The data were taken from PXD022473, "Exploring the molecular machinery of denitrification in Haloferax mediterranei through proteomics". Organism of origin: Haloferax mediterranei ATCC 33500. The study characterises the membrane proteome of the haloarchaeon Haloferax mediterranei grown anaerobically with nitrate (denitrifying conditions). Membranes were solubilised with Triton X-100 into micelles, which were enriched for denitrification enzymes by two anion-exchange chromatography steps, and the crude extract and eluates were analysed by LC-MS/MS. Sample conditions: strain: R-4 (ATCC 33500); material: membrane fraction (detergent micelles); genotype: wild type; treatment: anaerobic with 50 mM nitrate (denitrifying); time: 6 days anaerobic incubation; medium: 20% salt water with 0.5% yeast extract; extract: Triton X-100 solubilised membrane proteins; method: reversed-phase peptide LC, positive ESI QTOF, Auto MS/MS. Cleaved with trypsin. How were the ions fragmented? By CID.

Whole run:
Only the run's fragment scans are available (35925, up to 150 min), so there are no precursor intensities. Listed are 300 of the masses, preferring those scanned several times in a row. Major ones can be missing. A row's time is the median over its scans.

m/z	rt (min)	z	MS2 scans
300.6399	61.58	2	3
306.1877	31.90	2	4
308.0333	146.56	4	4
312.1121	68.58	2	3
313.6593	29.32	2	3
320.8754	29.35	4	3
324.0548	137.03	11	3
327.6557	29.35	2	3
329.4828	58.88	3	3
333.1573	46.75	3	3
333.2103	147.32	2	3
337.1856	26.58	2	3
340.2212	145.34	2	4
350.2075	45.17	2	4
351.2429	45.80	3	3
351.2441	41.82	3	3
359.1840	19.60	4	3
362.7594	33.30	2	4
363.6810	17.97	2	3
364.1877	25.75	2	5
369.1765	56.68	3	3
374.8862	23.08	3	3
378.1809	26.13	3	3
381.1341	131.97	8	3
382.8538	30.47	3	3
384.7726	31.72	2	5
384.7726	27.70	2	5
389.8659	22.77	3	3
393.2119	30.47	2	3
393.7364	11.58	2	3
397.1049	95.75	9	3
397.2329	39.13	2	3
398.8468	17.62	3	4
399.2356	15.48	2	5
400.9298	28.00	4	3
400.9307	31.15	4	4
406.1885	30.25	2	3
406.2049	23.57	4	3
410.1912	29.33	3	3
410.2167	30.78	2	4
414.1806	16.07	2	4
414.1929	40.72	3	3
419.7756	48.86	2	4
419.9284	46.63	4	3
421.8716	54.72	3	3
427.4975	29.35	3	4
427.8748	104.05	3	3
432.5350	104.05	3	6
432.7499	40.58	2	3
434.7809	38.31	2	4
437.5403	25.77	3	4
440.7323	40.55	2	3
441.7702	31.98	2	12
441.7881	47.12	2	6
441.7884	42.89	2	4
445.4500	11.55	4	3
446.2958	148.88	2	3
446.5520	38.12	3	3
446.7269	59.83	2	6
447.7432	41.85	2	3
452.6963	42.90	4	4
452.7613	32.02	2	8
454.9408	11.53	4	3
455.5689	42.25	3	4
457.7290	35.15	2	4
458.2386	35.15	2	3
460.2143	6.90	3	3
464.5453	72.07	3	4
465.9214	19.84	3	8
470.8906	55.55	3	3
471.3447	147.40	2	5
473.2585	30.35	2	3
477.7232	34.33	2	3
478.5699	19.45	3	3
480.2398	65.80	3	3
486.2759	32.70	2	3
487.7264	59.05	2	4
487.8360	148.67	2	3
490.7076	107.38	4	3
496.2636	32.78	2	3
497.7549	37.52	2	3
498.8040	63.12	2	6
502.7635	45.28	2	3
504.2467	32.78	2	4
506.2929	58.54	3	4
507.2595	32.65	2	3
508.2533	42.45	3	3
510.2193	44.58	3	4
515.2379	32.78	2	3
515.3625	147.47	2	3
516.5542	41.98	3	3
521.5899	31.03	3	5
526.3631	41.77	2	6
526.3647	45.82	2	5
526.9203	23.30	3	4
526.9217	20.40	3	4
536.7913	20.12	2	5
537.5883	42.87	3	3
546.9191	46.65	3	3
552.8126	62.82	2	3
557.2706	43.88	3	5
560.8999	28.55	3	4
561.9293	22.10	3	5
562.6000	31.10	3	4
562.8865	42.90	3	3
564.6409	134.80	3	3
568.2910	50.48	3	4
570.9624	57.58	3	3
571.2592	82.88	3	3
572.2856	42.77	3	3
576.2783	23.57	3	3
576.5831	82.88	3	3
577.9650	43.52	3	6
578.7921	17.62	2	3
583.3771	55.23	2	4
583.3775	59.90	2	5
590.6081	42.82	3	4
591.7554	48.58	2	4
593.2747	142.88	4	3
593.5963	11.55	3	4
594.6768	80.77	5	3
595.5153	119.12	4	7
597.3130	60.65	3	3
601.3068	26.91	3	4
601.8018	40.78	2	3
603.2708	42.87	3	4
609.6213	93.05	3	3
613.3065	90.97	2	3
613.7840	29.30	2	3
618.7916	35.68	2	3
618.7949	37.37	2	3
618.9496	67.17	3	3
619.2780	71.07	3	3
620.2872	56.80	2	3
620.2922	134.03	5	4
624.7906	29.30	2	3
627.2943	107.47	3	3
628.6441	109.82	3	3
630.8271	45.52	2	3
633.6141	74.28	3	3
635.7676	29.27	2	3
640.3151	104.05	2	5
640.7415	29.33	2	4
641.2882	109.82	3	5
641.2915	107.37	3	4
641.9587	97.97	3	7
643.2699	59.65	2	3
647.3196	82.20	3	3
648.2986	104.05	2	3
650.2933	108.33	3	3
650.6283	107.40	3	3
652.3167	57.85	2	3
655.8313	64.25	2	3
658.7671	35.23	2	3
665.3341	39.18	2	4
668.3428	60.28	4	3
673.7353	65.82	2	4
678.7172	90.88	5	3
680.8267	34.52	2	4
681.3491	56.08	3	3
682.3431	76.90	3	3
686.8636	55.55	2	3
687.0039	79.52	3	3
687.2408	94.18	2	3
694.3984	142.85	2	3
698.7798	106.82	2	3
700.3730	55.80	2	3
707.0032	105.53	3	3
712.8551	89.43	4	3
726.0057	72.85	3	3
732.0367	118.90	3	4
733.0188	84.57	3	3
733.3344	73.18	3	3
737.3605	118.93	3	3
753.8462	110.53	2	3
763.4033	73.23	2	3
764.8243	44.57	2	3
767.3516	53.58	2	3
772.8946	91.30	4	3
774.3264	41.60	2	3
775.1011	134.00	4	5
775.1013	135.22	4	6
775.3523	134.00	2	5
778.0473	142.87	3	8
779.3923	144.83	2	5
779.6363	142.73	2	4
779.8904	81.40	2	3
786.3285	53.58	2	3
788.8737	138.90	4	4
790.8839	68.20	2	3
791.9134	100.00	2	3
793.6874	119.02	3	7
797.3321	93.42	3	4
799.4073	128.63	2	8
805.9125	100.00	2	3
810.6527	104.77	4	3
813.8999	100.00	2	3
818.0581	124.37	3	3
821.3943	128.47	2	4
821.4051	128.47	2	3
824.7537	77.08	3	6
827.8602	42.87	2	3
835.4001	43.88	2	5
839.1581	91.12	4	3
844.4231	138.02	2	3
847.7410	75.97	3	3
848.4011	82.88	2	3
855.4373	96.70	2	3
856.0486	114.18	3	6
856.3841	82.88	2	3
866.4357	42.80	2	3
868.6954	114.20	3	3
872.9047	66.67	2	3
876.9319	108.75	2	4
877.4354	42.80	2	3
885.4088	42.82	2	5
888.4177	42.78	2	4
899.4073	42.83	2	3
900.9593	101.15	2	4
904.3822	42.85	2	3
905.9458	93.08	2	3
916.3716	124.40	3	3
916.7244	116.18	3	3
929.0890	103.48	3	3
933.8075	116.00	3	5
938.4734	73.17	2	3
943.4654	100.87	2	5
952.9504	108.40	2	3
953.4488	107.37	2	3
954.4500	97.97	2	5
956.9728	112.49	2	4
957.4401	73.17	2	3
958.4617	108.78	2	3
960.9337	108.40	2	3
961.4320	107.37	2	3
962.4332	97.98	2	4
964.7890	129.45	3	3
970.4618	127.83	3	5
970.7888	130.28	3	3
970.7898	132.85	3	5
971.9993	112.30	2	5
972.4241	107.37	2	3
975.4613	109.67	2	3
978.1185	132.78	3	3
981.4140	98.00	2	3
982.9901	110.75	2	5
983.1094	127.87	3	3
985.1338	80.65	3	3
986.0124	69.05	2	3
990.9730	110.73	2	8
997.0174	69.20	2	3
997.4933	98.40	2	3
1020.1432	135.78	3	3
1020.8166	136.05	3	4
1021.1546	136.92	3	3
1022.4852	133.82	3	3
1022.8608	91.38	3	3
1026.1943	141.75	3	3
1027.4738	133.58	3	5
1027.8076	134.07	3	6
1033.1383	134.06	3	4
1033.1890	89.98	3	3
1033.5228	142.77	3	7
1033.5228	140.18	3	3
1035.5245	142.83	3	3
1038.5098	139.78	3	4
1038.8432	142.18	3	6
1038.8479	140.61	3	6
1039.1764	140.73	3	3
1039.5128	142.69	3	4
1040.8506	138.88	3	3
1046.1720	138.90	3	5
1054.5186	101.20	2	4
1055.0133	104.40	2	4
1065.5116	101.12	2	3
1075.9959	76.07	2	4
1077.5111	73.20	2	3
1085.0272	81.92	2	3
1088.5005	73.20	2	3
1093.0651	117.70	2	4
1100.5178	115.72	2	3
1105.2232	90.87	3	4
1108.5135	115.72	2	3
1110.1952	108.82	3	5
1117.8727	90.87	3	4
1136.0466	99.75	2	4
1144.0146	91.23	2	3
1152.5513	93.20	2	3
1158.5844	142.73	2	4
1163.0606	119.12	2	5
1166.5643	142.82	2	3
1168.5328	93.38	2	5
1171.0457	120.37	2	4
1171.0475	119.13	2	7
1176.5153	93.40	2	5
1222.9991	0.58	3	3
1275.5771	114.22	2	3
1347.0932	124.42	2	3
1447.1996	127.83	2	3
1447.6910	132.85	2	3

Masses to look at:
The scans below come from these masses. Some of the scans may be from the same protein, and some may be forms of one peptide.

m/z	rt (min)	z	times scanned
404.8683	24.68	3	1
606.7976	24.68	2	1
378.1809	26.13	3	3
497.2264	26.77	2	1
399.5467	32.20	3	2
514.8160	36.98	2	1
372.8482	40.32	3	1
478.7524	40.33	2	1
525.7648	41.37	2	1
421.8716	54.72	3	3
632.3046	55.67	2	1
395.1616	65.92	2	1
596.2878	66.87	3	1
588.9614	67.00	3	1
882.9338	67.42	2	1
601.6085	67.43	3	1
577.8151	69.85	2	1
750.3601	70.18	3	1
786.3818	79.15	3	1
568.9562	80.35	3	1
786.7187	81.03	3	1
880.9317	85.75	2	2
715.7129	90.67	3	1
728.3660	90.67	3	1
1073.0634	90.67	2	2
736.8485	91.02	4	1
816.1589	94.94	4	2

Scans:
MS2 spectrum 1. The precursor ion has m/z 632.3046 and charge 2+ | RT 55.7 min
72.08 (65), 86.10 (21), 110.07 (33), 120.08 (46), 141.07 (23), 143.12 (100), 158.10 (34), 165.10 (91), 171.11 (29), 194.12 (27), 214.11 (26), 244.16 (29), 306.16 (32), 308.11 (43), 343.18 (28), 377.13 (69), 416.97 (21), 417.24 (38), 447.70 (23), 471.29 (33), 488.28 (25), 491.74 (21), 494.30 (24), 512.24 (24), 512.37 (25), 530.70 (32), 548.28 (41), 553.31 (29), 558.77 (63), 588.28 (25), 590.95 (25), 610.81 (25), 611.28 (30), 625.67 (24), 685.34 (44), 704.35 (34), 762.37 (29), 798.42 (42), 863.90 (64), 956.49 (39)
Proposed sequence: FC(cam)SALHLEMR
Assignment confidence: 99%
Protein: Nitrous-oxide reductase (nosZ, I3R9L6)
Matched peaks:
72.08 65 ?
86.10 21 imm L/I
110.07 33 imm H
120.08 46 imm F
141.07 23 ?
143.12 100 ?
158.10 34 ?
165.10 91 ?
171.11 29 ?
194.12 27 ?
214.11 26 ?
244.16 29 ?
306.16 32 y2
308.11 43 b2
343.18 28 y5^2
377.13 69 b3-18
416.97 21 ?
417.24 38 ?
447.70 23 ?
471.29 33 ?
488.28 25 ?
491.74 21 ?
494.30 24 ?
512.24 24 ?
512.37 25 ?
530.70 32 ?
548.28 41 y4
553.31 29 ?
558.77 63 y9^2
588.28 25 ?
590.95 25 ?
610.81 25 ?
611.28 30 ?
625.67 24 ?
685.34 44 y5
704.35 34 ?
762.37 29 ?
798.42 42 y6
863.90 64 ?
956.49 39 y8

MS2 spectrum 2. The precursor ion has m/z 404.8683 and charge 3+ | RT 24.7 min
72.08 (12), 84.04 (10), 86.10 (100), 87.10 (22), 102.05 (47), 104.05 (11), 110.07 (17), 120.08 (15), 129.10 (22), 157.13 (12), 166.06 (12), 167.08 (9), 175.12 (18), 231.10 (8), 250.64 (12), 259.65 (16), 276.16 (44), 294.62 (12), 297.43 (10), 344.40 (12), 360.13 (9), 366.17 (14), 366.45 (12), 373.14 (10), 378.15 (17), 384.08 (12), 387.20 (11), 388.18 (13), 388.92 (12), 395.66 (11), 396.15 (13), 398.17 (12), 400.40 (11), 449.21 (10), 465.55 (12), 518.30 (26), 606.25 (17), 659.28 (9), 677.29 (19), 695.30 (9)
Proposed sequence: EEHVEALETR
Assignment confidence: 90%
Protein: ATP:cob(I)alamin adenosyltransferase (HFX_2398, I3R773)
Matched peaks:
72.08 12 imm V
84.04 10 ?
86.10 100 imm L/I
87.10 22 imm L/I M+1
102.05 47 a1
104.05 11 ?
110.07 17 imm H
120.08 15 ?
129.10 22 ?
157.13 12 ?
166.06 12 ?
167.08 9 ?
175.12 18 y1
231.10 8 a2
250.64 12 y4-18^2
259.65 16 y4^2
276.16 44 y2
294.62 12 ?
297.43 10 ?
344.40 12 ?
360.13 9 ?
366.17 14 ?
366.45 12 ?
373.14 10 ?
378.15 17 b3-18
384.08 12 ?
387.20 11 y3-18
388.18 13 y3-17
388.92 12 ?
395.66 11 ?
396.15 13 b3
398.17 12 ?
400.40 11 ?
449.21 10 ?
465.55 12 ?
518.30 26 y4
606.25 17 b5-18
659.28 9 ?
677.29 19 b6-18
695.30 9 b6

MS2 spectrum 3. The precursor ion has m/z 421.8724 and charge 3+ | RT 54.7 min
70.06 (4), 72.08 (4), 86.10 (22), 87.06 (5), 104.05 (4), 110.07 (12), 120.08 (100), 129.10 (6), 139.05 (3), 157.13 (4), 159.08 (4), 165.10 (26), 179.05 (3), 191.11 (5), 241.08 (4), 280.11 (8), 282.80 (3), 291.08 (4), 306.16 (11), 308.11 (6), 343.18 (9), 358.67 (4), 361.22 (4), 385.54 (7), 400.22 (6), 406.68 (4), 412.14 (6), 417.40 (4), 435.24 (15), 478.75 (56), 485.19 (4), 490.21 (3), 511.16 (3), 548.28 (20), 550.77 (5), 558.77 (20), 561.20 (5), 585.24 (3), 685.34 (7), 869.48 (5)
Same neutral mass as scan 1, in a different charge state. Shared peaks include that scan's b2, y2, y4, y5, y5^2 and y9^2.
Proposed sequence: FC(cam)SALHLEMR
Assignment confidence: 99%
Protein: Nitrous-oxide reductase (nosZ, I3R9L6)
Matched peaks:
70.06 4 ?
72.08 4 ?
86.10 22 imm L/I
87.06 5 ?
104.05 4 imm M
110.07 12 imm H
120.08 100 imm F
129.10 6 ?
139.05 3 ?
157.13 4 ?
159.08 4 int SA
165.10 26 ?
179.05 3 ?
191.11 5 ?
241.08 4 ?
280.11 8 a2
282.80 3 ?
291.08 4 ?
306.16 11 y2
308.11 6 b2
343.18 9 y5^2
358.67 4 b6^2
361.22 4 ?
385.54 7 ?
400.22 6 ?
406.68 4 ?
412.14 6 ?
417.40 4 ?
435.24 15 y7^2
478.75 56 y8^2
485.19 4 ?
490.21 3 ?
511.16 3 ?
548.28 20 y4
550.77 5 ?
558.77 20 y9^2
561.20 5 ?
585.24 3 ?
685.34 7 y5
869.48 5 y7

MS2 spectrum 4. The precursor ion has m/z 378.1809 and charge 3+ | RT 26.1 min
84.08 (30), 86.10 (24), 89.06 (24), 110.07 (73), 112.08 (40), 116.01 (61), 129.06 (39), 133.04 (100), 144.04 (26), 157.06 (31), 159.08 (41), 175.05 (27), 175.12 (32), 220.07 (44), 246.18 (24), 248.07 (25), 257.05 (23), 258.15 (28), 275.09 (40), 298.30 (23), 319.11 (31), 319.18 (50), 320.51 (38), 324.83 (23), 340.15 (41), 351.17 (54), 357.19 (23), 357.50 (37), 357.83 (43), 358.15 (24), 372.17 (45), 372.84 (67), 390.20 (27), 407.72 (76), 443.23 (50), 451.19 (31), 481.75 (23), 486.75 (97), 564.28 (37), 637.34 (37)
Proposed sequence: C(cam)SALHLEM(ox)R
Assignment confidence: 99%
Protein: Nitrous-oxide reductase (nosZ, I3R9L6)
Matched peaks:
84.08 30 ?
86.10 24 imm L/I
89.06 24 ?
110.07 73 imm H
112.08 40 ?
116.01 61 ?
129.06 39 ?
133.04 100 a1
144.04 26 ?
157.06 31 ?
159.08 41 int SA
175.05 27 ?
175.12 32 y1
220.07 44 a2
246.18 24 ?
248.07 25 b2
257.05 23 ?
258.15 28 ?
275.09 40 ?
298.30 23 ?
319.11 31 b3
319.18 50 ?
320.51 38 ?
324.83 23 y8^3
340.15 41 ?
351.17 54 y5^2
357.19 23 ?
357.50 37 ?
357.83 43 ?
358.15 24 ?
372.17 45 precursor-18^3
372.84 67 ?
390.20 27 ?
407.72 76 y6^2
443.23 50 y7^2
451.19 31 y3
481.75 23 ?
486.75 97 y8^2
564.28 37 y4
637.34 37 y5-64

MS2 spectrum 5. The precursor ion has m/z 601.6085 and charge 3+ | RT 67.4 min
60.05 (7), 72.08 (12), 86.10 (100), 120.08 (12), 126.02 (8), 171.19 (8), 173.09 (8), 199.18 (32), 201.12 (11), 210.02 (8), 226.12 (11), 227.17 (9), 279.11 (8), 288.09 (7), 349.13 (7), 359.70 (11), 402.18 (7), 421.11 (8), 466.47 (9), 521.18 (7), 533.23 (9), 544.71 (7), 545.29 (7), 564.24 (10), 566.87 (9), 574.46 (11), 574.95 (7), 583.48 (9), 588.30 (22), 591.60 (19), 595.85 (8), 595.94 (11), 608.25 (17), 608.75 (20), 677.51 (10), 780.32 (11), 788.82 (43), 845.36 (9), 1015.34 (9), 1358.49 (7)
Proposed sequence: not identified

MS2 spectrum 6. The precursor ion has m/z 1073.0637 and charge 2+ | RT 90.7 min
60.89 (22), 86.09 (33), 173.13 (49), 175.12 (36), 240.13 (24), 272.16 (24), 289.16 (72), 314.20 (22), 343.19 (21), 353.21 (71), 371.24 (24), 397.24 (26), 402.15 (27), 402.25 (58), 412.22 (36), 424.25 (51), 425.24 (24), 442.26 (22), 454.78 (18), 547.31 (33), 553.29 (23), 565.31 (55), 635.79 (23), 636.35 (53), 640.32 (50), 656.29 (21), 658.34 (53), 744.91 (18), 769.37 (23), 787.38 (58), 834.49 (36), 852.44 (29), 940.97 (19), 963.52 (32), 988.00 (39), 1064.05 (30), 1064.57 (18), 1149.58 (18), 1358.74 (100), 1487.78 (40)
Proposed sequence: AVSLASEEPINAEVVAYLNR
Assignment confidence: 99%
Protein: ATP:cob(I)alamin adenosyltransferase (HFX_2398, I3R773)
Matched peaks:
60.89 22 ?
86.09 33 imm L/I
173.13 49 ?
175.12 36 y1
240.13 24 b3-18
272.16 24 int SLA
289.16 72 y2
314.20 22 ?
343.19 21 ?
353.21 71 b4-18
371.24 24 b4
397.24 26 ?
402.15 27 ?
402.25 58 y3
412.22 36 ?
424.25 51 b5-18
425.24 24 ?
442.26 22 ?
454.78 18 ?
547.31 33 ?
553.29 23 ?
565.31 55 y4
635.79 23 ?
636.35 53 y5
640.32 50 b7-18
656.29 21 ?
658.34 53 b7
744.91 18 ?
769.37 23 b8-18
787.38 58 b8
834.49 36 y7
852.44 29 y15^2
940.97 19 ?
963.52 32 y8
988.00 39 y18^2
1064.05 30 precursor-18^2
1064.57 18 ?
1149.58 18 ?
1358.74 100 y12
1487.78 40 y13

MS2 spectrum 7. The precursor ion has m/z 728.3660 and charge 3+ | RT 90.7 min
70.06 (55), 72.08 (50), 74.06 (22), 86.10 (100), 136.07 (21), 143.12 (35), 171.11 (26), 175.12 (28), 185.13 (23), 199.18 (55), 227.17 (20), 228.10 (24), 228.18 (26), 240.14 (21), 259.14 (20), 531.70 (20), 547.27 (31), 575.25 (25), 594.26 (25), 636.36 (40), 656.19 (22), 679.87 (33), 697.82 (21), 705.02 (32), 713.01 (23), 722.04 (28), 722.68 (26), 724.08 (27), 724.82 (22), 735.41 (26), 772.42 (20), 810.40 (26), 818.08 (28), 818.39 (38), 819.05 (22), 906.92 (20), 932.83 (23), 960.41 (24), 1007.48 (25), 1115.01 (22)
Proposed sequence: AVSLASEEPINAEVVAYLNR and a calcium ion in place of two protons (+37.947 Da), position not fixed by the fragments
Assignment confidence: 40%
Protein: ATP:cob(I)alamin adenosyltransferase (HFX_2398, I3R773), if the peptide is right
Matched peaks:
70.06 55 imm P
72.08 50 imm V
74.06 22 ?
86.10 100 imm L/I
136.07 21 imm Y
143.12 35 a2
171.11 26 b2
175.12 28 y1
185.13 23 int LA
199.18 55 ?
227.17 20 ?
228.10 24 ?
228.18 26 ?
240.14 21 b3-18
259.14 20 ?
531.70 20 ?
547.27 31 ?
575.25 25 ?
594.26 25 ?
636.36 40 ?
656.19 22 ?
679.87 33 y12^2
697.82 21 ?
705.02 32 ?
713.01 23 ?
722.04 28 ?
722.68 26 precursor-17^3
724.08 27 ?
724.82 22 ?
735.41 26 y6
772.42 20 ?
810.40 26 ?
818.08 28 ?
818.39 38 ?
819.05 22 ?
906.92 20 y16^2
932.83 23 ?
960.41 24 ?
1007.48 25 ?
1115.01 22 ?

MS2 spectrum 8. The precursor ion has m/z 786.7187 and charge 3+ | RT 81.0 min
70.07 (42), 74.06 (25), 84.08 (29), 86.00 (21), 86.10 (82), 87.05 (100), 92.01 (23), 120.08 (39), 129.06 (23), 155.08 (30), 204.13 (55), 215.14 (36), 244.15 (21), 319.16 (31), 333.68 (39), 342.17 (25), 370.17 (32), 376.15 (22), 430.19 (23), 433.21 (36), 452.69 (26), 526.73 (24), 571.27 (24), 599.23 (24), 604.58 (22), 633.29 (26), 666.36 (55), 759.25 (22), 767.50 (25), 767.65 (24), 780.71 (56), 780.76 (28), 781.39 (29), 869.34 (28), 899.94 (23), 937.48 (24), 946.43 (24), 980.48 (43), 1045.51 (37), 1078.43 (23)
Proposed sequence: GPNTN(deam)GSQFFITLDAQPHLDGK
Assignment confidence: 85%
Protein: peptidylprolyl isomerase (ppiB, I3R6V1)
Matched peaks:
70.07 42 imm P
74.06 25 ?
84.08 29 imm K-17
86.00 21 ?
86.10 82 imm L/I
87.05 100 imm N
92.01 23 ?
120.08 39 imm F
129.06 23 ?
155.08 30 ?
204.13 55 y2
215.14 36 ?
244.15 21 ?
319.16 31 y3
333.68 39 y6^2
342.17 25 ?
370.17 32 b4
376.15 22 ?
430.19 23 ?
433.21 36 ?
452.69 26 ?
526.73 24 ?
571.27 24 ?
599.23 24 ?
604.58 22 ?
633.29 26 ?
666.36 55 y6
759.25 22 ?
767.50 25 ?
767.65 24 ?
780.71 56 precursor-18^3
780.76 28 ?
781.39 29 ?
869.34 28 ?
899.94 23 ?
937.48 24 y17^2
946.43 24 ?
980.48 43 y9
1045.51 37 y19^2
1078.43 23 ?

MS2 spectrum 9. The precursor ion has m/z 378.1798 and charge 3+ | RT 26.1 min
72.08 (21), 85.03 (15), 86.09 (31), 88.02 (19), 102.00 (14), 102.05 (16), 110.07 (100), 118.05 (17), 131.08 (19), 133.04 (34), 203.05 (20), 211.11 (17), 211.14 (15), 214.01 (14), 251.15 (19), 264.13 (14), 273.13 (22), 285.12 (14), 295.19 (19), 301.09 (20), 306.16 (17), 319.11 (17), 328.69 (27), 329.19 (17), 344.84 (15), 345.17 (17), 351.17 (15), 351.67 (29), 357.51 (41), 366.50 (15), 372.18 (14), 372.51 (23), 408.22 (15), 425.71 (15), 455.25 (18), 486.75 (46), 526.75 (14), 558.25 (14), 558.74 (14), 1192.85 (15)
Proposed sequence: no peptide assigned

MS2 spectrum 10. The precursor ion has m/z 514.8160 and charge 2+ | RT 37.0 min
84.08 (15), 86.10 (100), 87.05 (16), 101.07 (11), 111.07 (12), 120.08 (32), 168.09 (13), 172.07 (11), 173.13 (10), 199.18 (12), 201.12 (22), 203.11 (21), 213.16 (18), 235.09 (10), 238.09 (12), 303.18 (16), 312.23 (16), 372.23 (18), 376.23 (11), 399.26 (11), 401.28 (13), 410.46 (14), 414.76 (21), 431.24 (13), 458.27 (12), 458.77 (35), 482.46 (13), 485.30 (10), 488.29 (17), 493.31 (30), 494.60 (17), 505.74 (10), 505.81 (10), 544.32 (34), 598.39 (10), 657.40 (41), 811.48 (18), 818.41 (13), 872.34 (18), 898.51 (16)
Proposed sequence: ISK(carb)LLQQR
Assignment confidence: 85%
Protein: Sulfatase (yidJ, I3R1T9)
Matched peaks:
84.08 15 ?
86.10 100 imm L/I
87.05 16 ?
101.07 11 ?
111.07 12 ?
120.08 32 ?
168.09 13 ?
172.07 11 ?
173.13 10 a2
199.18 12 ?
201.12 22 b2
203.11 21 ?
213.16 18 ?
235.09 10 ?
238.09 12 ?
303.18 16 y2
312.23 16 ?
372.23 18 b3
376.23 11 ?
399.26 11 ?
401.28 13 ?
410.46 14 ?
414.76 21 y6^2
431.24 13 y3
458.27 12 y7^2
458.77 35 ?
482.46 13 ?
485.30 10 b4
488.29 17 ?
493.31 30 ?
494.60 17 ?
505.74 10 ?
505.81 10 precursor-18^2
544.32 34 y4
598.39 10 b5
657.40 41 y5
811.48 18 y6-17
818.41 13 ?
872.34 18 ?
898.51 16 y7-17

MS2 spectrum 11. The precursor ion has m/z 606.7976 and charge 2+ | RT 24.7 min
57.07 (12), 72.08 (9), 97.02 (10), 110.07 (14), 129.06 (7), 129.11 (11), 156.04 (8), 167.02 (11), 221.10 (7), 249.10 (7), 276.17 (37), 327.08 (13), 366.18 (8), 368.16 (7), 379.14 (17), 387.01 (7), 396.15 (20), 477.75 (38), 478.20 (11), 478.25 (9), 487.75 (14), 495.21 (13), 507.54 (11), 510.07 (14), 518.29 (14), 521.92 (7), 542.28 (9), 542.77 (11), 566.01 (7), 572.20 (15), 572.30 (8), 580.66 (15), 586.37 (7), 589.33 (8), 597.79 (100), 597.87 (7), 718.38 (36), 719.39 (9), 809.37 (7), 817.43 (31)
Same neutral mass as scan 2, in a different charge state and at about the same time. The peaks in common include that scan's b3, y2 and y4.
Proposed sequence: EEHVEALETR
Assignment confidence: 99%
Protein: ATP:cob(I)alamin adenosyltransferase (HFX_2398, I3R773)
Matched peaks:
57.07 12 ?
72.08 9 ?
97.02 10 ?
110.07 14 imm H
129.06 7 ?
129.11 11 ?
156.04 8 ?
167.02 11 ?
221.10 7 ?
249.10 7 ?
276.17 37 y2
327.08 13 ?
366.18 8 int EHV
368.16 7 a3
379.14 17 ?
387.01 7 ?
396.15 20 b3
477.75 38 y8^2
478.20 11 ?
478.25 9 ?
487.75 14 ?
495.21 13 b4
507.54 11 ?
510.07 14 ?
518.29 14 y4
521.92 7 ?
542.28 9 y9^2
542.77 11 ?
566.01 7 ?
572.20 15 ?
572.30 8 y5-17
580.66 15 ?
586.37 7 ?
589.33 8 y5
597.79 100 precursor-18^2
597.87 7 ?
718.38 36 y6
719.39 9 ?
809.37 7 ?
817.43 31 y7

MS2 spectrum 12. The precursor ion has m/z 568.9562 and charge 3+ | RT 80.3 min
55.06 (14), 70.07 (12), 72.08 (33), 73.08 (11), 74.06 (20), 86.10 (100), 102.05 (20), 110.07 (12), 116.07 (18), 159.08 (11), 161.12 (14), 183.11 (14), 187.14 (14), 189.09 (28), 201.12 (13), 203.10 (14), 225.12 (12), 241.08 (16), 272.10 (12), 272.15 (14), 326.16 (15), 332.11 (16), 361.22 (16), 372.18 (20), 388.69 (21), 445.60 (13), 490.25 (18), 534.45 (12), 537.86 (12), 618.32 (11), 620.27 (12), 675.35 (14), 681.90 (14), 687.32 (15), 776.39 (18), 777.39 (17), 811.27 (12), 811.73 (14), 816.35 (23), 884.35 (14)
Proposed sequence: SEDILEEITGQESVR
Assignment confidence: 90%
Protein: Large ribosomal subunit protein uL5 (rpl5, P50557)
Matched peaks:
55.06 14 ?
70.07 12 ?
72.08 33 imm V
73.08 11 ?
74.06 20 imm T
86.10 100 imm L/I
102.05 20 ?
110.07 12 ?
116.07 18 ?
159.08 11 ?
161.12 14 ?
183.11 14 ?
187.14 14 ?
189.09 28 a2
201.12 13 ?
203.10 14 ?
225.12 12 ?
241.08 16 ?
272.10 12 ?
272.15 14 ?
326.16 15 ?
332.11 16 b3
361.22 16 y3
372.18 20 int LEE
388.69 21 y7^2
445.60 13 ?
490.25 18 ?
534.45 12 ?
537.86 12 ?
618.32 11 y5
620.27 12 ?
675.35 14 y6
681.90 14 ?
687.32 15 b6
776.39 18 y7
777.39 17 ?
811.27 12 ?
811.73 14 ?
816.35 23 b7
884.35 14 ?

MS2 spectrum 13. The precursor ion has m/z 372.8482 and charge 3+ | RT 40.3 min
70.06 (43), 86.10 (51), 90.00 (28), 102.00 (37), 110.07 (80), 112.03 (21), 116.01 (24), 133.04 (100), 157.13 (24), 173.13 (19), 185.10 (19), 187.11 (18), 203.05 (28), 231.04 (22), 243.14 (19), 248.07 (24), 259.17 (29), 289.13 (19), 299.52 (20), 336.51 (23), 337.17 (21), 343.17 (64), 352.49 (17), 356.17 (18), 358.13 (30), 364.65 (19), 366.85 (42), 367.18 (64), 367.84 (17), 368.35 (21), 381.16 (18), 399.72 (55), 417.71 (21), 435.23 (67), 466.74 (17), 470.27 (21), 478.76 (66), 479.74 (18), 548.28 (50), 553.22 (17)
Compared with scan 4, this peptide measures about 16.00 Da lighter. Shared peaks include scan 4's b2. Shifted by that mass, divided by the ion's charge: that scan's y4 to 548.28, y5^2 to 343.17, y7^2 to 435.23, y8^2 to 478.76.
Proposed sequence: C(cam)SALHLEMR
Assignment confidence: 98%
Protein: Nitrous-oxide reductase (nosZ, I3R9L6)
Matched peaks:
70.06 43 ?
86.10 51 imm L/I
90.00 28 ?
102.00 37 ?
110.07 80 imm H
112.03 21 ?
116.01 24 ?
133.04 100 a1
157.13 24 ?
173.13 19 ?
185.10 19 ?
187.11 18 ?
203.05 28 ?
231.04 22 ?
243.14 19 ?
248.07 24 b2
259.17 29 ?
289.13 19 y2-17
299.52 20 ?
336.51 23 ?
337.17 21 ?
343.17 64 y5^2
352.49 17 ?
356.17 18 ?
358.13 30 ?
364.65 19 ?
366.85 42 ?
367.18 64 ?
367.84 17 ?
368.35 21 ?
381.16 18 ?
399.72 55 ?
417.71 21 ?
435.23 67 y7^2
466.74 17 ?
470.27 21 ?
478.76 66 y8^2
479.74 18 ?
548.28 50 y4
553.22 17 ?

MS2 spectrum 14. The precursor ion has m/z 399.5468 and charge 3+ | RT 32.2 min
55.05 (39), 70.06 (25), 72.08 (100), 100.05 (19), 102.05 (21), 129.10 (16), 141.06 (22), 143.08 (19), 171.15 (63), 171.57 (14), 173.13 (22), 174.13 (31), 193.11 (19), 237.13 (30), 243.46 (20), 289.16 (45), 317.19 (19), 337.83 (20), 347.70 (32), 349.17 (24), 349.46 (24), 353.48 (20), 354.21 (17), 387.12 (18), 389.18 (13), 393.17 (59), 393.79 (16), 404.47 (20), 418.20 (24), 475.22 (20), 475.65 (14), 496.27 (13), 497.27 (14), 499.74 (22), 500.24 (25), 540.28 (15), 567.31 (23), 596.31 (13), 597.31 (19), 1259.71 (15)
Proposed sequence: VVVHMGVGEGGR
Assignment confidence: 90%
Protein: Large ribosomal subunit protein uL5 (rpl5, P50557)
Matched peaks:
55.05 39 ?
70.06 25 ?
72.08 100 imm V
100.05 19 ?
102.05 21 ?
129.10 16 ?
141.06 22 ?
143.08 19 ?
171.15 63 a2
171.57 14 ?
173.13 22 ?
174.13 31 ?
193.11 19 ?
237.13 30 ?
243.46 20 ?
289.16 45 y3
317.19 19 ?
337.83 20 ?
347.70 32 ?
349.17 24 ?
349.46 24 ?
353.48 20 ?
354.21 17 ?
387.12 18 ?
389.18 13 ?
393.17 59 ?
393.79 16 ?
404.47 20 ?
418.20 24 y4
475.22 20 y5
475.65 14 ?
496.27 13 ?
497.27 14 ?
499.74 22 y10^2
500.24 25 y10^2 M+1
540.28 15 y11-18^2
567.31 23 ?
596.31 13 ?
597.31 19 ?
1259.71 15 ?

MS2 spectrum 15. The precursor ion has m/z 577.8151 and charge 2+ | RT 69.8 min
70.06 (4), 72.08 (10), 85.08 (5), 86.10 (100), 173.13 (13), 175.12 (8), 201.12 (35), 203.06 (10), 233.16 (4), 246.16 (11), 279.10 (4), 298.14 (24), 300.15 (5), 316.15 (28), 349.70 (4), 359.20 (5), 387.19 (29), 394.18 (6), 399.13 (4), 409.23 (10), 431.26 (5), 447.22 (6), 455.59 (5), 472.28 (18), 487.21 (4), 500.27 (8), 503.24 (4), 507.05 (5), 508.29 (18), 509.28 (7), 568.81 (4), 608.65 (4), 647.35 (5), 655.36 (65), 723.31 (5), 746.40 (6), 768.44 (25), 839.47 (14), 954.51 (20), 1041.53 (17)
Proposed sequence: LSDALFVYAR
Assignment confidence: 99%
Protein: ATP:cob(I)alamin adenosyltransferase (HFX_2398, I3R773)
Matched peaks:
70.06 4 ?
72.08 10 imm V
85.08 5 ?
86.10 100 imm L/I
173.13 13 a2
175.12 8 ?
201.12 35 b2
203.06 10 ?
233.16 4 ?
246.16 11 y2
279.10 4 ?
298.14 24 b3-18
300.15 5 int DAL
316.15 28 b3
349.70 4 ?
359.20 5 a4
387.19 29 b4
394.18 6 ?
399.13 4 ?
409.23 10 y3
431.26 5 ?
447.22 6 ?
455.59 5 ?
472.28 18 a5
487.21 4 ?
500.27 8 b5
503.24 4 ?
507.05 5 ?
508.29 18 y4
509.28 7 ?
568.81 4 precursor-18^2
608.65 4 ?
647.35 5 b6
655.36 65 y5
723.31 5 ?
746.40 6 b7
768.44 25 y6
839.47 14 y7
954.51 20 y8
1041.53 17 y9

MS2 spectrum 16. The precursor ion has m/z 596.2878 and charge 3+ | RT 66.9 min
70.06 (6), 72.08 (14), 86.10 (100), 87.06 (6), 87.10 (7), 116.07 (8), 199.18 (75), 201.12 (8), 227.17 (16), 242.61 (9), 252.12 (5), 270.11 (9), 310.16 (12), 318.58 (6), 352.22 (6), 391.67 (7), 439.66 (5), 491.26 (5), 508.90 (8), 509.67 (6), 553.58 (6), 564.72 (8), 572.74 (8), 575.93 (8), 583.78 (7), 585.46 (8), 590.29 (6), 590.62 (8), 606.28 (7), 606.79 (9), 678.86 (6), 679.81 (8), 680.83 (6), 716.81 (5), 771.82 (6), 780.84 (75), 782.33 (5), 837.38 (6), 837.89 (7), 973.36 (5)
Proposed sequence: none found

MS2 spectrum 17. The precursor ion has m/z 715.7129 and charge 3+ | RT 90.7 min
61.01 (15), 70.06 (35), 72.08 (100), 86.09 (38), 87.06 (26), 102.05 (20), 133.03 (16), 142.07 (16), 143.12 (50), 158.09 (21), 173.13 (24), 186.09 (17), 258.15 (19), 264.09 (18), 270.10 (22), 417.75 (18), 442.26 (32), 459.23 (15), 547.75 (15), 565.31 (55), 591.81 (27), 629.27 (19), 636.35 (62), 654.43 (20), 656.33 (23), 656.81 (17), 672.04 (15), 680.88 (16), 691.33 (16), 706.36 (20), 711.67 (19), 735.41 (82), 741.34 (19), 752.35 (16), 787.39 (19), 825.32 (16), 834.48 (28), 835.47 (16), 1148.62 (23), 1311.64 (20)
The same neutral mass as scan 6, in a different charge state and at about the same time. The peaks in common include scan 6's b8, y4, y5 and y7.
Proposed sequence: AVSLASEEPINAEVVAYLNR
Assignment confidence: 90%
Protein: ATP:cob(I)alamin adenosyltransferase (HFX_2398, I3R773)
Matched peaks:
61.01 15 ?
70.06 35 imm P
72.08 100 imm V
86.09 38 imm L/I
87.06 26 imm N
102.05 20 imm E
133.03 16 ?
142.07 16 ?
143.12 50 a2
158.09 21 y1-17
173.13 24 ?
186.09 17 int NA
258.15 19 b3
264.09 18 ?
270.10 22 ?
417.75 18 y7^2
442.26 32 b5
459.23 15 ?
547.75 15 ?
565.31 55 y4
591.81 27 ?
629.27 19 ?
636.35 62 y5
654.43 20 ?
656.33 23 ?
656.81 17 ?
672.04 15 ?
680.88 16 ?
691.33 16 ?
706.36 20 ?
711.67 19 ?
735.41 82 y6
741.34 19 ?
752.35 16 ?
787.39 19 b8
825.32 16 ?
834.48 28 y7
835.47 16 ?
1148.62 23 y10
1311.64 20 b13

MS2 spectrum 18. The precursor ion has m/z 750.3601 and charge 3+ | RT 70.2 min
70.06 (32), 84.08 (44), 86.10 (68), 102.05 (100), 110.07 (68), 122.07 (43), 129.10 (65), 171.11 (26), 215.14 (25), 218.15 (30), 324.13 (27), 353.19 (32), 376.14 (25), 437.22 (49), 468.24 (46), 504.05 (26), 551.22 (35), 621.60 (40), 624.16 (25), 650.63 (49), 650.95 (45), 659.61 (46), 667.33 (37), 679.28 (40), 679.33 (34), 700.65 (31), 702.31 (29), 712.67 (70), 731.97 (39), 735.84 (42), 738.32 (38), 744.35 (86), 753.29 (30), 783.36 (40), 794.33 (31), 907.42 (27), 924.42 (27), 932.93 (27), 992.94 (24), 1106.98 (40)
Proposed sequence: unidentified

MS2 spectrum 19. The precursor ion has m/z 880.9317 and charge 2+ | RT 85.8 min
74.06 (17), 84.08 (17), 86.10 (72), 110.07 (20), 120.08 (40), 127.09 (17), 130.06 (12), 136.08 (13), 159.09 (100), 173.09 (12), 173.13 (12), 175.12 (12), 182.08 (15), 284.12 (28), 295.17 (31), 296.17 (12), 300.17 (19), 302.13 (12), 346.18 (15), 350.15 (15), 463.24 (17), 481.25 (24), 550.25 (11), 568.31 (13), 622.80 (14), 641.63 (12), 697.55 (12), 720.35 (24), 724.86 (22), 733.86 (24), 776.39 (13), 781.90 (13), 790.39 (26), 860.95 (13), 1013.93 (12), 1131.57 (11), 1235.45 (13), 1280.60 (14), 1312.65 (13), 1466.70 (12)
Proposed sequence: EATFTADKPGVYWIY
Assignment confidence: 70%
Protein: Nitrous-oxide reductase (nosZ, I3R9L6), if the peptide is right
Matched peaks:
74.06 17 imm T
84.08 17 imm K-17
86.10 72 imm L/I
110.07 20 ?
120.08 40 imm F
127.09 17 ?
130.06 12 ?
136.08 13 imm Y
159.09 100 imm W
173.09 12 a2
173.13 12 ?
175.12 12 ?
182.08 15 y1
284.12 28 b3-18
295.17 31 y2
296.17 12 ?
300.17 19 int WI
302.13 12 b3
346.18 15 ?
350.15 15 int YW
463.24 17 y3-18
481.25 24 y3
550.25 11 b5
568.31 13 ?
622.80 14 ?
641.63 12 ?
697.55 12 ?
720.35 24 ?
724.86 22 b13-18^2
733.86 24 b13^2
776.39 13 ?
781.90 13 ?
790.39 26 b14^2
860.95 13 ?
1013.93 12 ?
1131.57 11 ?
1235.45 13 ?
1280.60 14 b12
1312.65 13 y11
1466.70 12 b13

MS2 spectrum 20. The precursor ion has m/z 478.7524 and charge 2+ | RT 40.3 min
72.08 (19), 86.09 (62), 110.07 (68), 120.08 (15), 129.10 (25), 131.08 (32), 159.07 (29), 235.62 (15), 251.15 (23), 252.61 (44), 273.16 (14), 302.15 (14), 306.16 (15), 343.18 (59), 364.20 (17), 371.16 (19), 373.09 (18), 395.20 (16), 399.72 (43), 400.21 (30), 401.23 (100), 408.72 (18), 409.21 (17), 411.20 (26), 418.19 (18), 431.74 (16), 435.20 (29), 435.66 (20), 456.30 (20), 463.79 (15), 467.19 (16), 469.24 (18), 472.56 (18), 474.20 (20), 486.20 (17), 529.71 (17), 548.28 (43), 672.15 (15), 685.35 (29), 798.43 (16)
Against scan 1, this peptide measures about 307.10 Da lighter. The peaks in common include that scan's y2, y4, y5, y5^2 and y6.
Proposed sequence: SALHLEMR
Assignment confidence: 98%
Protein: Nitrous-oxide reductase (nosZ, I3R9L6)
Matched peaks:
72.08 19 ?
86.09 62 imm L/I
110.07 68 imm H
120.08 15 ?
129.10 25 ?
131.08 32 a2
159.07 29 b2
235.62 15 ?
251.15 23 int LH
252.61 44 ?
273.16 14 ?
302.15 14 ?
306.16 15 y2
343.18 59 y5^2
364.20 17 ?
371.16 19 ?
373.09 18 ?
395.20 16 ?
399.72 43 y6^2
400.21 30 ?
401.23 100 ?
408.72 18 ?
409.21 17 b4
411.20 26 ?
418.19 18 ?
431.74 16 ?
435.20 29 y3
435.66 20 ?
456.30 20 ?
463.79 15 ?
467.19 16 ?
469.24 18 ?
472.56 18 ?
474.20 20 ?
486.20 17 ?
529.71 17 ?
548.28 43 y4
672.15 15 ?
685.35 29 y5
798.43 16 y6

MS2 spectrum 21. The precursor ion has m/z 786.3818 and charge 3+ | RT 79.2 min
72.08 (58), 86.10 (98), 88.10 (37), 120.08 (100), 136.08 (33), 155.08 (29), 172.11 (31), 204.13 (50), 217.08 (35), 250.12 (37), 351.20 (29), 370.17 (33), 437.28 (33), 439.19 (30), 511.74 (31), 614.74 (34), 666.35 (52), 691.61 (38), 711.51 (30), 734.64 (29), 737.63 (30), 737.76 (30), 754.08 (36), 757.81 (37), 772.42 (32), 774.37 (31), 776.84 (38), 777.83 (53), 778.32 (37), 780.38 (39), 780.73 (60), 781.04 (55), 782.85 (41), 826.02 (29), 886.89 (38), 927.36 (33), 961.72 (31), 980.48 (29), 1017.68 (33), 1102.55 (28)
Relative to scan 8, the neutral mass is about 1.01 Da lighter. Recurring here: that scan's b4, y2, y6 and y9.
Proposed sequence: GPNTNGSQFFITLDAQPHLDGK
Assignment confidence: 60%
Protein: peptidylprolyl isomerase (ppiB, I3R6V1), if the peptide is right
Matched peaks:
72.08 58 ?
86.10 98 imm L/I
88.10 37 ?
120.08 100 imm F
136.08 33 ?
155.08 29 b2
172.11 31 ?
204.13 50 y2
217.08 35 ?
250.12 37 ?
351.20 29 ?
370.17 33 b4
437.28 33 ?
439.19 30 ?
511.74 31 ?
614.74 34 ?
666.35 52 y6
691.61 38 ?
711.51 30 ?
734.64 29 ?
737.63 30 ?
737.76 30 ?
754.08 36 ?
757.81 37 ?
772.42 32 ?
774.37 31 ?
776.84 38 ?
777.83 53 ?
778.32 37 ?
780.38 39 precursor-18^3
780.73 60 ?
781.04 55 ?
782.85 41 ?
826.02 29 ?
886.89 38 ?
927.36 33 ?
961.72 31 ?
980.48 29 y9
1017.68 33 ?
1102.55 28 ?

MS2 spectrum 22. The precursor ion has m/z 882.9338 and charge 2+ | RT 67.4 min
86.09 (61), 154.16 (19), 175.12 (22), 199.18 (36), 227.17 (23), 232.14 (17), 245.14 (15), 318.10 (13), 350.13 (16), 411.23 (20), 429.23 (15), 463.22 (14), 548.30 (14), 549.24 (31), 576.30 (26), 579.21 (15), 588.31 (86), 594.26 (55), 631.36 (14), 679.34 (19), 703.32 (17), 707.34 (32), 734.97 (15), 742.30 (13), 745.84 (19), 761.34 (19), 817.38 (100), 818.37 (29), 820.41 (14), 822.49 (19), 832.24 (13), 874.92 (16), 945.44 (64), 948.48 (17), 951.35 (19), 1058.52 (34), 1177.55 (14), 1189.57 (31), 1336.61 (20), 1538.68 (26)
Proposed sequence: IISDFMIQGGDPTGTGR
Assignment confidence: 99%
Protein: peptidylprolyl isomerase (ppiB, I3R6V1)
Matched peaks:
86.09 61 imm L/I
154.16 19 ?
175.12 22 y1
199.18 36 a2
227.17 23 ?
232.14 17 y2
245.14 15 ?
318.10 13 ?
350.13 16 ?
411.23 20 b4-18
429.23 15 b4
463.22 14 ?
548.30 14 a5
549.24 31 ?
576.30 26 b5
579.21 15 ?
588.31 86 y6
594.26 55 ?
631.36 14 ?
679.34 19 a6
703.32 17 y7
707.34 32 b6
734.97 15 ?
742.30 13 ?
745.84 19 ?
761.34 19 y15-17^2
817.38 100 y9
818.37 29 ?
820.41 14 b7
822.49 19 ?
832.24 13 ?
874.92 16 ?
945.44 64 y10
948.48 17 b8
951.35 19 ?
1058.52 34 y11
1177.55 14 b11
1189.57 31 y12
1336.61 20 y13
1538.68 26 y15

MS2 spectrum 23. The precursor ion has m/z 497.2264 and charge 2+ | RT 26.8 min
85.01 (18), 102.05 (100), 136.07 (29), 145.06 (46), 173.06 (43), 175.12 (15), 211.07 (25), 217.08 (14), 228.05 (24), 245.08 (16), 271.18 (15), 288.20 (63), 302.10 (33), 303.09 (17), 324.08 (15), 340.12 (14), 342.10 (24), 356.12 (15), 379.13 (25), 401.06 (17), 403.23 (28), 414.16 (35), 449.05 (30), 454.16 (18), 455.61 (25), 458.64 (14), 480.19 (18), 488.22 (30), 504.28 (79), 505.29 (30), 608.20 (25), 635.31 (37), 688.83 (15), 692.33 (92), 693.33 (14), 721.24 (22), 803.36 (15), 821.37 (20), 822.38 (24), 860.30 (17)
Proposed sequence: GDEGMTDLR
Assignment confidence: 90%
Protein: ATP:cob(I)alamin adenosyltransferase (HFX_2398, I3R773)
Matched peaks:
85.01 18 ?
102.05 100 imm E
136.07 29 ?
145.06 46 a2
173.06 43 b2
175.12 15 y1
211.07 25 ?
217.08 14 ?
228.05 24 ?
245.08 16 int DE
271.18 15 y2-17
288.20 63 y2
302.10 33 b3
303.09 17 ?
324.08 15 ?
340.12 14 ?
342.10 24 ?
356.12 15 ?
379.13 25 ?
401.06 17 ?
403.23 28 y3
414.16 35 ?
449.05 30 ?
454.16 18 ?
455.61 25 ?
458.64 14 ?
480.19 18 ?
488.22 30 precursor-18^2
504.28 79 y4
505.29 30 ?
608.20 25 ?
635.31 37 y5
688.83 15 ?
692.33 92 y6
693.33 14 ?
721.24 22 ?
803.36 15 y7-18
821.37 20 y7
822.38 24 ?
860.30 17 ?

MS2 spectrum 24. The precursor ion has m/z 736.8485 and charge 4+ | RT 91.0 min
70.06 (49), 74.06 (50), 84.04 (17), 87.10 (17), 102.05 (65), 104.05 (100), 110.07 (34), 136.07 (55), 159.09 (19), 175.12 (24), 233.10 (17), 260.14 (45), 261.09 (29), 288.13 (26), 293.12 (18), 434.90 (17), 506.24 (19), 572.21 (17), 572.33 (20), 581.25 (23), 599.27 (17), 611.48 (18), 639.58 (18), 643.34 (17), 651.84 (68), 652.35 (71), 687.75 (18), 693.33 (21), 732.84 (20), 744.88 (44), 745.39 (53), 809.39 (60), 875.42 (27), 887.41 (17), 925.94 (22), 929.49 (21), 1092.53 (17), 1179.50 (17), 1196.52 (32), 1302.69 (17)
Proposed sequence: TWVHPETDETMEGEPLYEDILFHR
Assignment confidence: 90%
Protein: peptidylprolyl isomerase (ppiB, I3R6V1)
Matched peaks:
70.06 49 imm P
74.06 50 a1
84.04 17 ?
87.10 17 ?
102.05 65 imm E
104.05 100 imm M
110.07 34 imm H
136.07 55 imm Y
159.09 19 imm W
175.12 24 y1
233.10 17 int TM
260.14 45 a2
261.09 29 int ME
288.13 26 b2
293.12 18 ?
434.90 17 y10^3
506.24 19 ?
572.21 17 int PETDE
572.33 20 y4
581.25 23 ?
599.27 17 ?
611.48 18 ?
639.58 18 ?
643.34 17 y10-17^2
651.84 68 y10^2
652.35 71 ?
687.75 18 ?
693.33 21 ?
732.84 20 ?
744.88 44 y12^2
745.39 53 ?
809.39 60 y13^2
875.42 27 ?
887.41 17 ?
925.94 22 ?
929.49 21 y7
1092.53 17 y8
1179.50 17 ?
1196.52 32 b10
1302.69 17 y10

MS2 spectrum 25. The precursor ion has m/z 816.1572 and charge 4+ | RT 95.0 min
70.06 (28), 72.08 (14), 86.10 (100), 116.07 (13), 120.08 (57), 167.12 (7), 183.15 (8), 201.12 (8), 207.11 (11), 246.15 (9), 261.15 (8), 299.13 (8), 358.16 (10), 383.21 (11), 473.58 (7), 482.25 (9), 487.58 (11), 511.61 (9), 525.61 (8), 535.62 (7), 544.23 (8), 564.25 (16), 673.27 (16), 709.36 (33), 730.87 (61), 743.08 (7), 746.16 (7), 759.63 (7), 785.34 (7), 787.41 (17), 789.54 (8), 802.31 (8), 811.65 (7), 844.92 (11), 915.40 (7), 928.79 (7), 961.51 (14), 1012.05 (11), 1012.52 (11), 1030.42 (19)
Proposed sequence: IDEADEELDPLTSFILPGGSETGAK(carb)LHHAR
Assignment confidence: 35%
Protein: ATP:cob(I)alamin adenosyltransferase (HFX_2398, I3R773), if the peptide is right
Matched peaks:
70.06 28 imm P
72.08 14 ?
86.10 100 imm L/I
116.07 13 ?
120.08 57 imm F
167.12 7 ?
183.15 8 ?
201.12 8 a2
207.11 11 ?
246.15 9 y2
261.15 8 ?
299.13 8 int PGGS
358.16 10 b3
383.21 11 y3
473.58 7 ?
482.25 9 ?
487.58 11 y14^3
511.61 9 ?
525.61 8 ?
535.62 7 ?
544.23 8 b5
564.25 16 ?
673.27 16 b6
709.36 33 ?
730.87 61 y14^2
743.08 7 ?
746.16 7 ?
759.63 7 ?
785.34 7 ?
787.41 17 y15^2
789.54 8 ?
802.31 8 b7
811.65 7 precursor-18^4
844.92 11 ?
915.40 7 b8
928.79 7 ?
961.51 14 ?
1012.05 11 ?
1012.52 11 ?
1030.42 19 b9

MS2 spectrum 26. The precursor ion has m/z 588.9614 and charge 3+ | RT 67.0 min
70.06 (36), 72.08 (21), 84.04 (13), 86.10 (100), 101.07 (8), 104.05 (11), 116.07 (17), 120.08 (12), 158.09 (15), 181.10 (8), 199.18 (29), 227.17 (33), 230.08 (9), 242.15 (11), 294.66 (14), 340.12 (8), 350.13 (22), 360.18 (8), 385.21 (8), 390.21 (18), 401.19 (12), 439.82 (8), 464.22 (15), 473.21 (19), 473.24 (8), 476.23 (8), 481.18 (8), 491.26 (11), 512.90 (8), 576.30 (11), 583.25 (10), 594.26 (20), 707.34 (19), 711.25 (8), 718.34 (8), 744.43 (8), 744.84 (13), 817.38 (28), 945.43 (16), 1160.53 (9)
Same neutral mass as scan 22, in a different charge state and at about the same time. Shared peaks include scan 22's b5, b6, y9 and y10.
Proposed sequence: IISDFMIQGGDPTGTGR
Assignment confidence: 99%
Protein: peptidylprolyl isomerase (ppiB, I3R6V1)
Matched peaks:
70.06 36 imm P
72.08 21 ?
84.04 13 imm Q-17
86.10 100 imm L/I
101.07 8 ?
104.05 11 imm M
116.07 17 ?
120.08 12 imm F
158.09 15 ?
181.10 8 ?
199.18 29 a2
227.17 33 b2
230.08 9 int GGD
242.15 11 int IQ
294.66 14 y6^2
340.12 8 ?
350.13 22 int SDF
360.18 8 ?
385.21 8 ?
390.21 18 y4
401.19 12 ?
439.82 8 ?
464.22 15 y10-18^2
473.21 19 y10^2
473.24 8 y5-18
476.23 8 ?
481.18 8 int SDFM
491.26 11 y5
512.90 8 ?
576.30 11 b5
583.25 10 ?
594.26 20 ?
707.34 19 b6
711.25 8 ?
718.34 8 ?
744.43 8 ?
744.84 13 ?
817.38 28 y9
945.43 16 y10
1160.53 9 b11-17

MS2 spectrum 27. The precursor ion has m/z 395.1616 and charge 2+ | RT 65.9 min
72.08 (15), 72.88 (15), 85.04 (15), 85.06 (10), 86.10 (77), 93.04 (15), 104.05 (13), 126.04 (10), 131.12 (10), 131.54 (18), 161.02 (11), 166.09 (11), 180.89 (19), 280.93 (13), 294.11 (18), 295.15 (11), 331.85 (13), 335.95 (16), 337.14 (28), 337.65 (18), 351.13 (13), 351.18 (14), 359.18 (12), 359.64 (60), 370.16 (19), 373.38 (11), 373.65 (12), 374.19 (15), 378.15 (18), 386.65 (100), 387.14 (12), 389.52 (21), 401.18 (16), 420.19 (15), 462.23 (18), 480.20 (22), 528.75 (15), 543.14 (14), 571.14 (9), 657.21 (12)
Proposed sequence: unidentified

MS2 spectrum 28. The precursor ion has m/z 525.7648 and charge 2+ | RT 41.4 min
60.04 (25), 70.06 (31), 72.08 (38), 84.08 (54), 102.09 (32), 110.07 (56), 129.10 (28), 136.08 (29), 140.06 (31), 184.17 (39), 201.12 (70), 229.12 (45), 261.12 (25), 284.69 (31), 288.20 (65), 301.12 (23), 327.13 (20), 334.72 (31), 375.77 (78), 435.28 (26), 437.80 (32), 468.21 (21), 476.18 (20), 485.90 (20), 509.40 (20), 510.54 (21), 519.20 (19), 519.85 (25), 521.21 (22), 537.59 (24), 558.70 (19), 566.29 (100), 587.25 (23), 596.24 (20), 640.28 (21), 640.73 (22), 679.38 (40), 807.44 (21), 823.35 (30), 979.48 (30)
Proposed sequence: AGDQLYDIR
Assignment confidence: 99%
Protein: Sulfatase (yidJ, I3R1T9)
Matched peaks:
60.04 25 ?
70.06 31 ?
72.08 38 ?
84.08 54 ?
102.09 32 ?
110.07 56 ?
129.10 28 ?
136.08 29 ?
140.06 31 ?
184.17 39 ?
201.12 70 ?
229.12 45 ?
261.12 25 ?
284.69 31 ?
288.20 65 y2
301.12 23 ?
327.13 20 ?
334.72 31 ?
375.77 78 ?
435.28 26 ?
437.80 32 ?
468.21 21 b5-17
476.18 20 ?
485.90 20 ?
509.40 20 ?
510.54 21 ?
519.20 19 ?
519.85 25 ?
521.21 22 ?
537.59 24 ?
558.70 19 ?
566.29 100 y4
587.25 23 ?
596.24 20 ?
640.28 21 ?
640.73 22 ?
679.38 40 y5
807.44 21 y6
823.35 30 ?
979.48 30 y8

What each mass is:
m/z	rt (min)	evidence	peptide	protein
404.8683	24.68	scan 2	EEHVEALETR	ATP:cob(I)alamin adenosyltransferase (I3R773)
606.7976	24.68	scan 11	EEHVEALETR	ATP:cob(I)alamin adenosyltransferase (I3R773)
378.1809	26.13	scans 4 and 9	C(cam)SALHLEM(ox)R	nosZ
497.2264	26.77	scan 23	GDEGMTDLR	ATP:cob(I)alamin adenosyltransferase (I3R773)
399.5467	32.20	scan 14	VVVHMGVGEGGR	rpl5
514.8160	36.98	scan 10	ISK(carb)LLQQR	yidJ
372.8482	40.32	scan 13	C(cam)SALHLEMR	nosZ
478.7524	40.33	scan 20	SALHLEMR	nosZ
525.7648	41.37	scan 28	AGDQLYDIR	yidJ
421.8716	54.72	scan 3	FC(cam)SALHLEMR	nosZ
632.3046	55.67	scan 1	FC(cam)SALHLEMR	nosZ
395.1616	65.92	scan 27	no label	-
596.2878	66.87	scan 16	no label	-
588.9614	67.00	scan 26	IISDFMIQGGDPTGTGR	ppiB
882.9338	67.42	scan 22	IISDFMIQGGDPTGTGR	ppiB
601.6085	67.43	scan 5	no label	-
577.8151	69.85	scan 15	LSDALFVYAR	ATP:cob(I)alamin adenosyltransferase (I3R773)
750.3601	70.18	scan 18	no label	-
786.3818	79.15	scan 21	GPNTNGSQFFITLDAQPHLDGK (uncertain)	ppiB, if the peptide is right
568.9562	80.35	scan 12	SEDILEEITGQESVR	rpl5
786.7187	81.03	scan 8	GPNTN(deam)GSQFFITLDAQPHLDGK	ppiB
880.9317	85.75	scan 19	EATFTADKPGVYWIY (uncertain)	nosZ, if the peptide is right
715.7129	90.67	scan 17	AVSLASEEPINAEVVAYLNR	ATP:cob(I)alamin adenosyltransferase (I3R773)
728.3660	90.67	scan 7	AVSLASEEPINAEVVAYLNR plus a calcium ion in place of two protons (+37.947 Da), site not determined (only a guess)	ATP:cob(I)alamin adenosyltransferase (I3R773), if the peptide is right
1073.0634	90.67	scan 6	AVSLASEEPINAEVVAYLNR	ATP:cob(I)alamin adenosyltransferase (I3R773)
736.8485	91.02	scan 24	TWVHPETDETMEGEPLYEDILFHR	ppiB
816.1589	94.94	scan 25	IDEADEELDPLTSFILPGGSETGAK(carb)LHHAR (only a guess)	ATP:cob(I)alamin adenosyltransferase (I3R773), if the peptide is right

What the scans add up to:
- Scans 1, 3, 4, 13 and 20: 3 peptides of Nitrous-oxide reductase (nosZ, I3R9L6). These scans cover residues 652-661 of its 670 residues. Scan 19 may belong here too.
- Scans 2, 6, 11, 15, 17 and 23: 4 peptides of ATP:cob(I)alamin adenosyltransferase (HFX_2398, I3R773). These scans cover residues 8-16, 84-93 and 133-162 of its 177 residues. Scans 7 and 25 may belong here too.
- Scans 8, 22, 24 and 26: 3 peptides of peptidylprolyl isomerase (ppiB, I3R6V1). These scans cover residues 41-81 and 110-131 of its 172 residues. Scan 21 may belong here too.
- Scans 10 and 28: 2 peptides of Sulfatase (yidJ, I3R1T9). These scans cover residues 139-146 and 392-400 of its 458 residues.
- Scans 12 and 14: 2 peptides of Large ribosomal subunit protein uL5 (rpl5, P50557). These scans cover residues 17-28 and 33-47 of its 172 residues.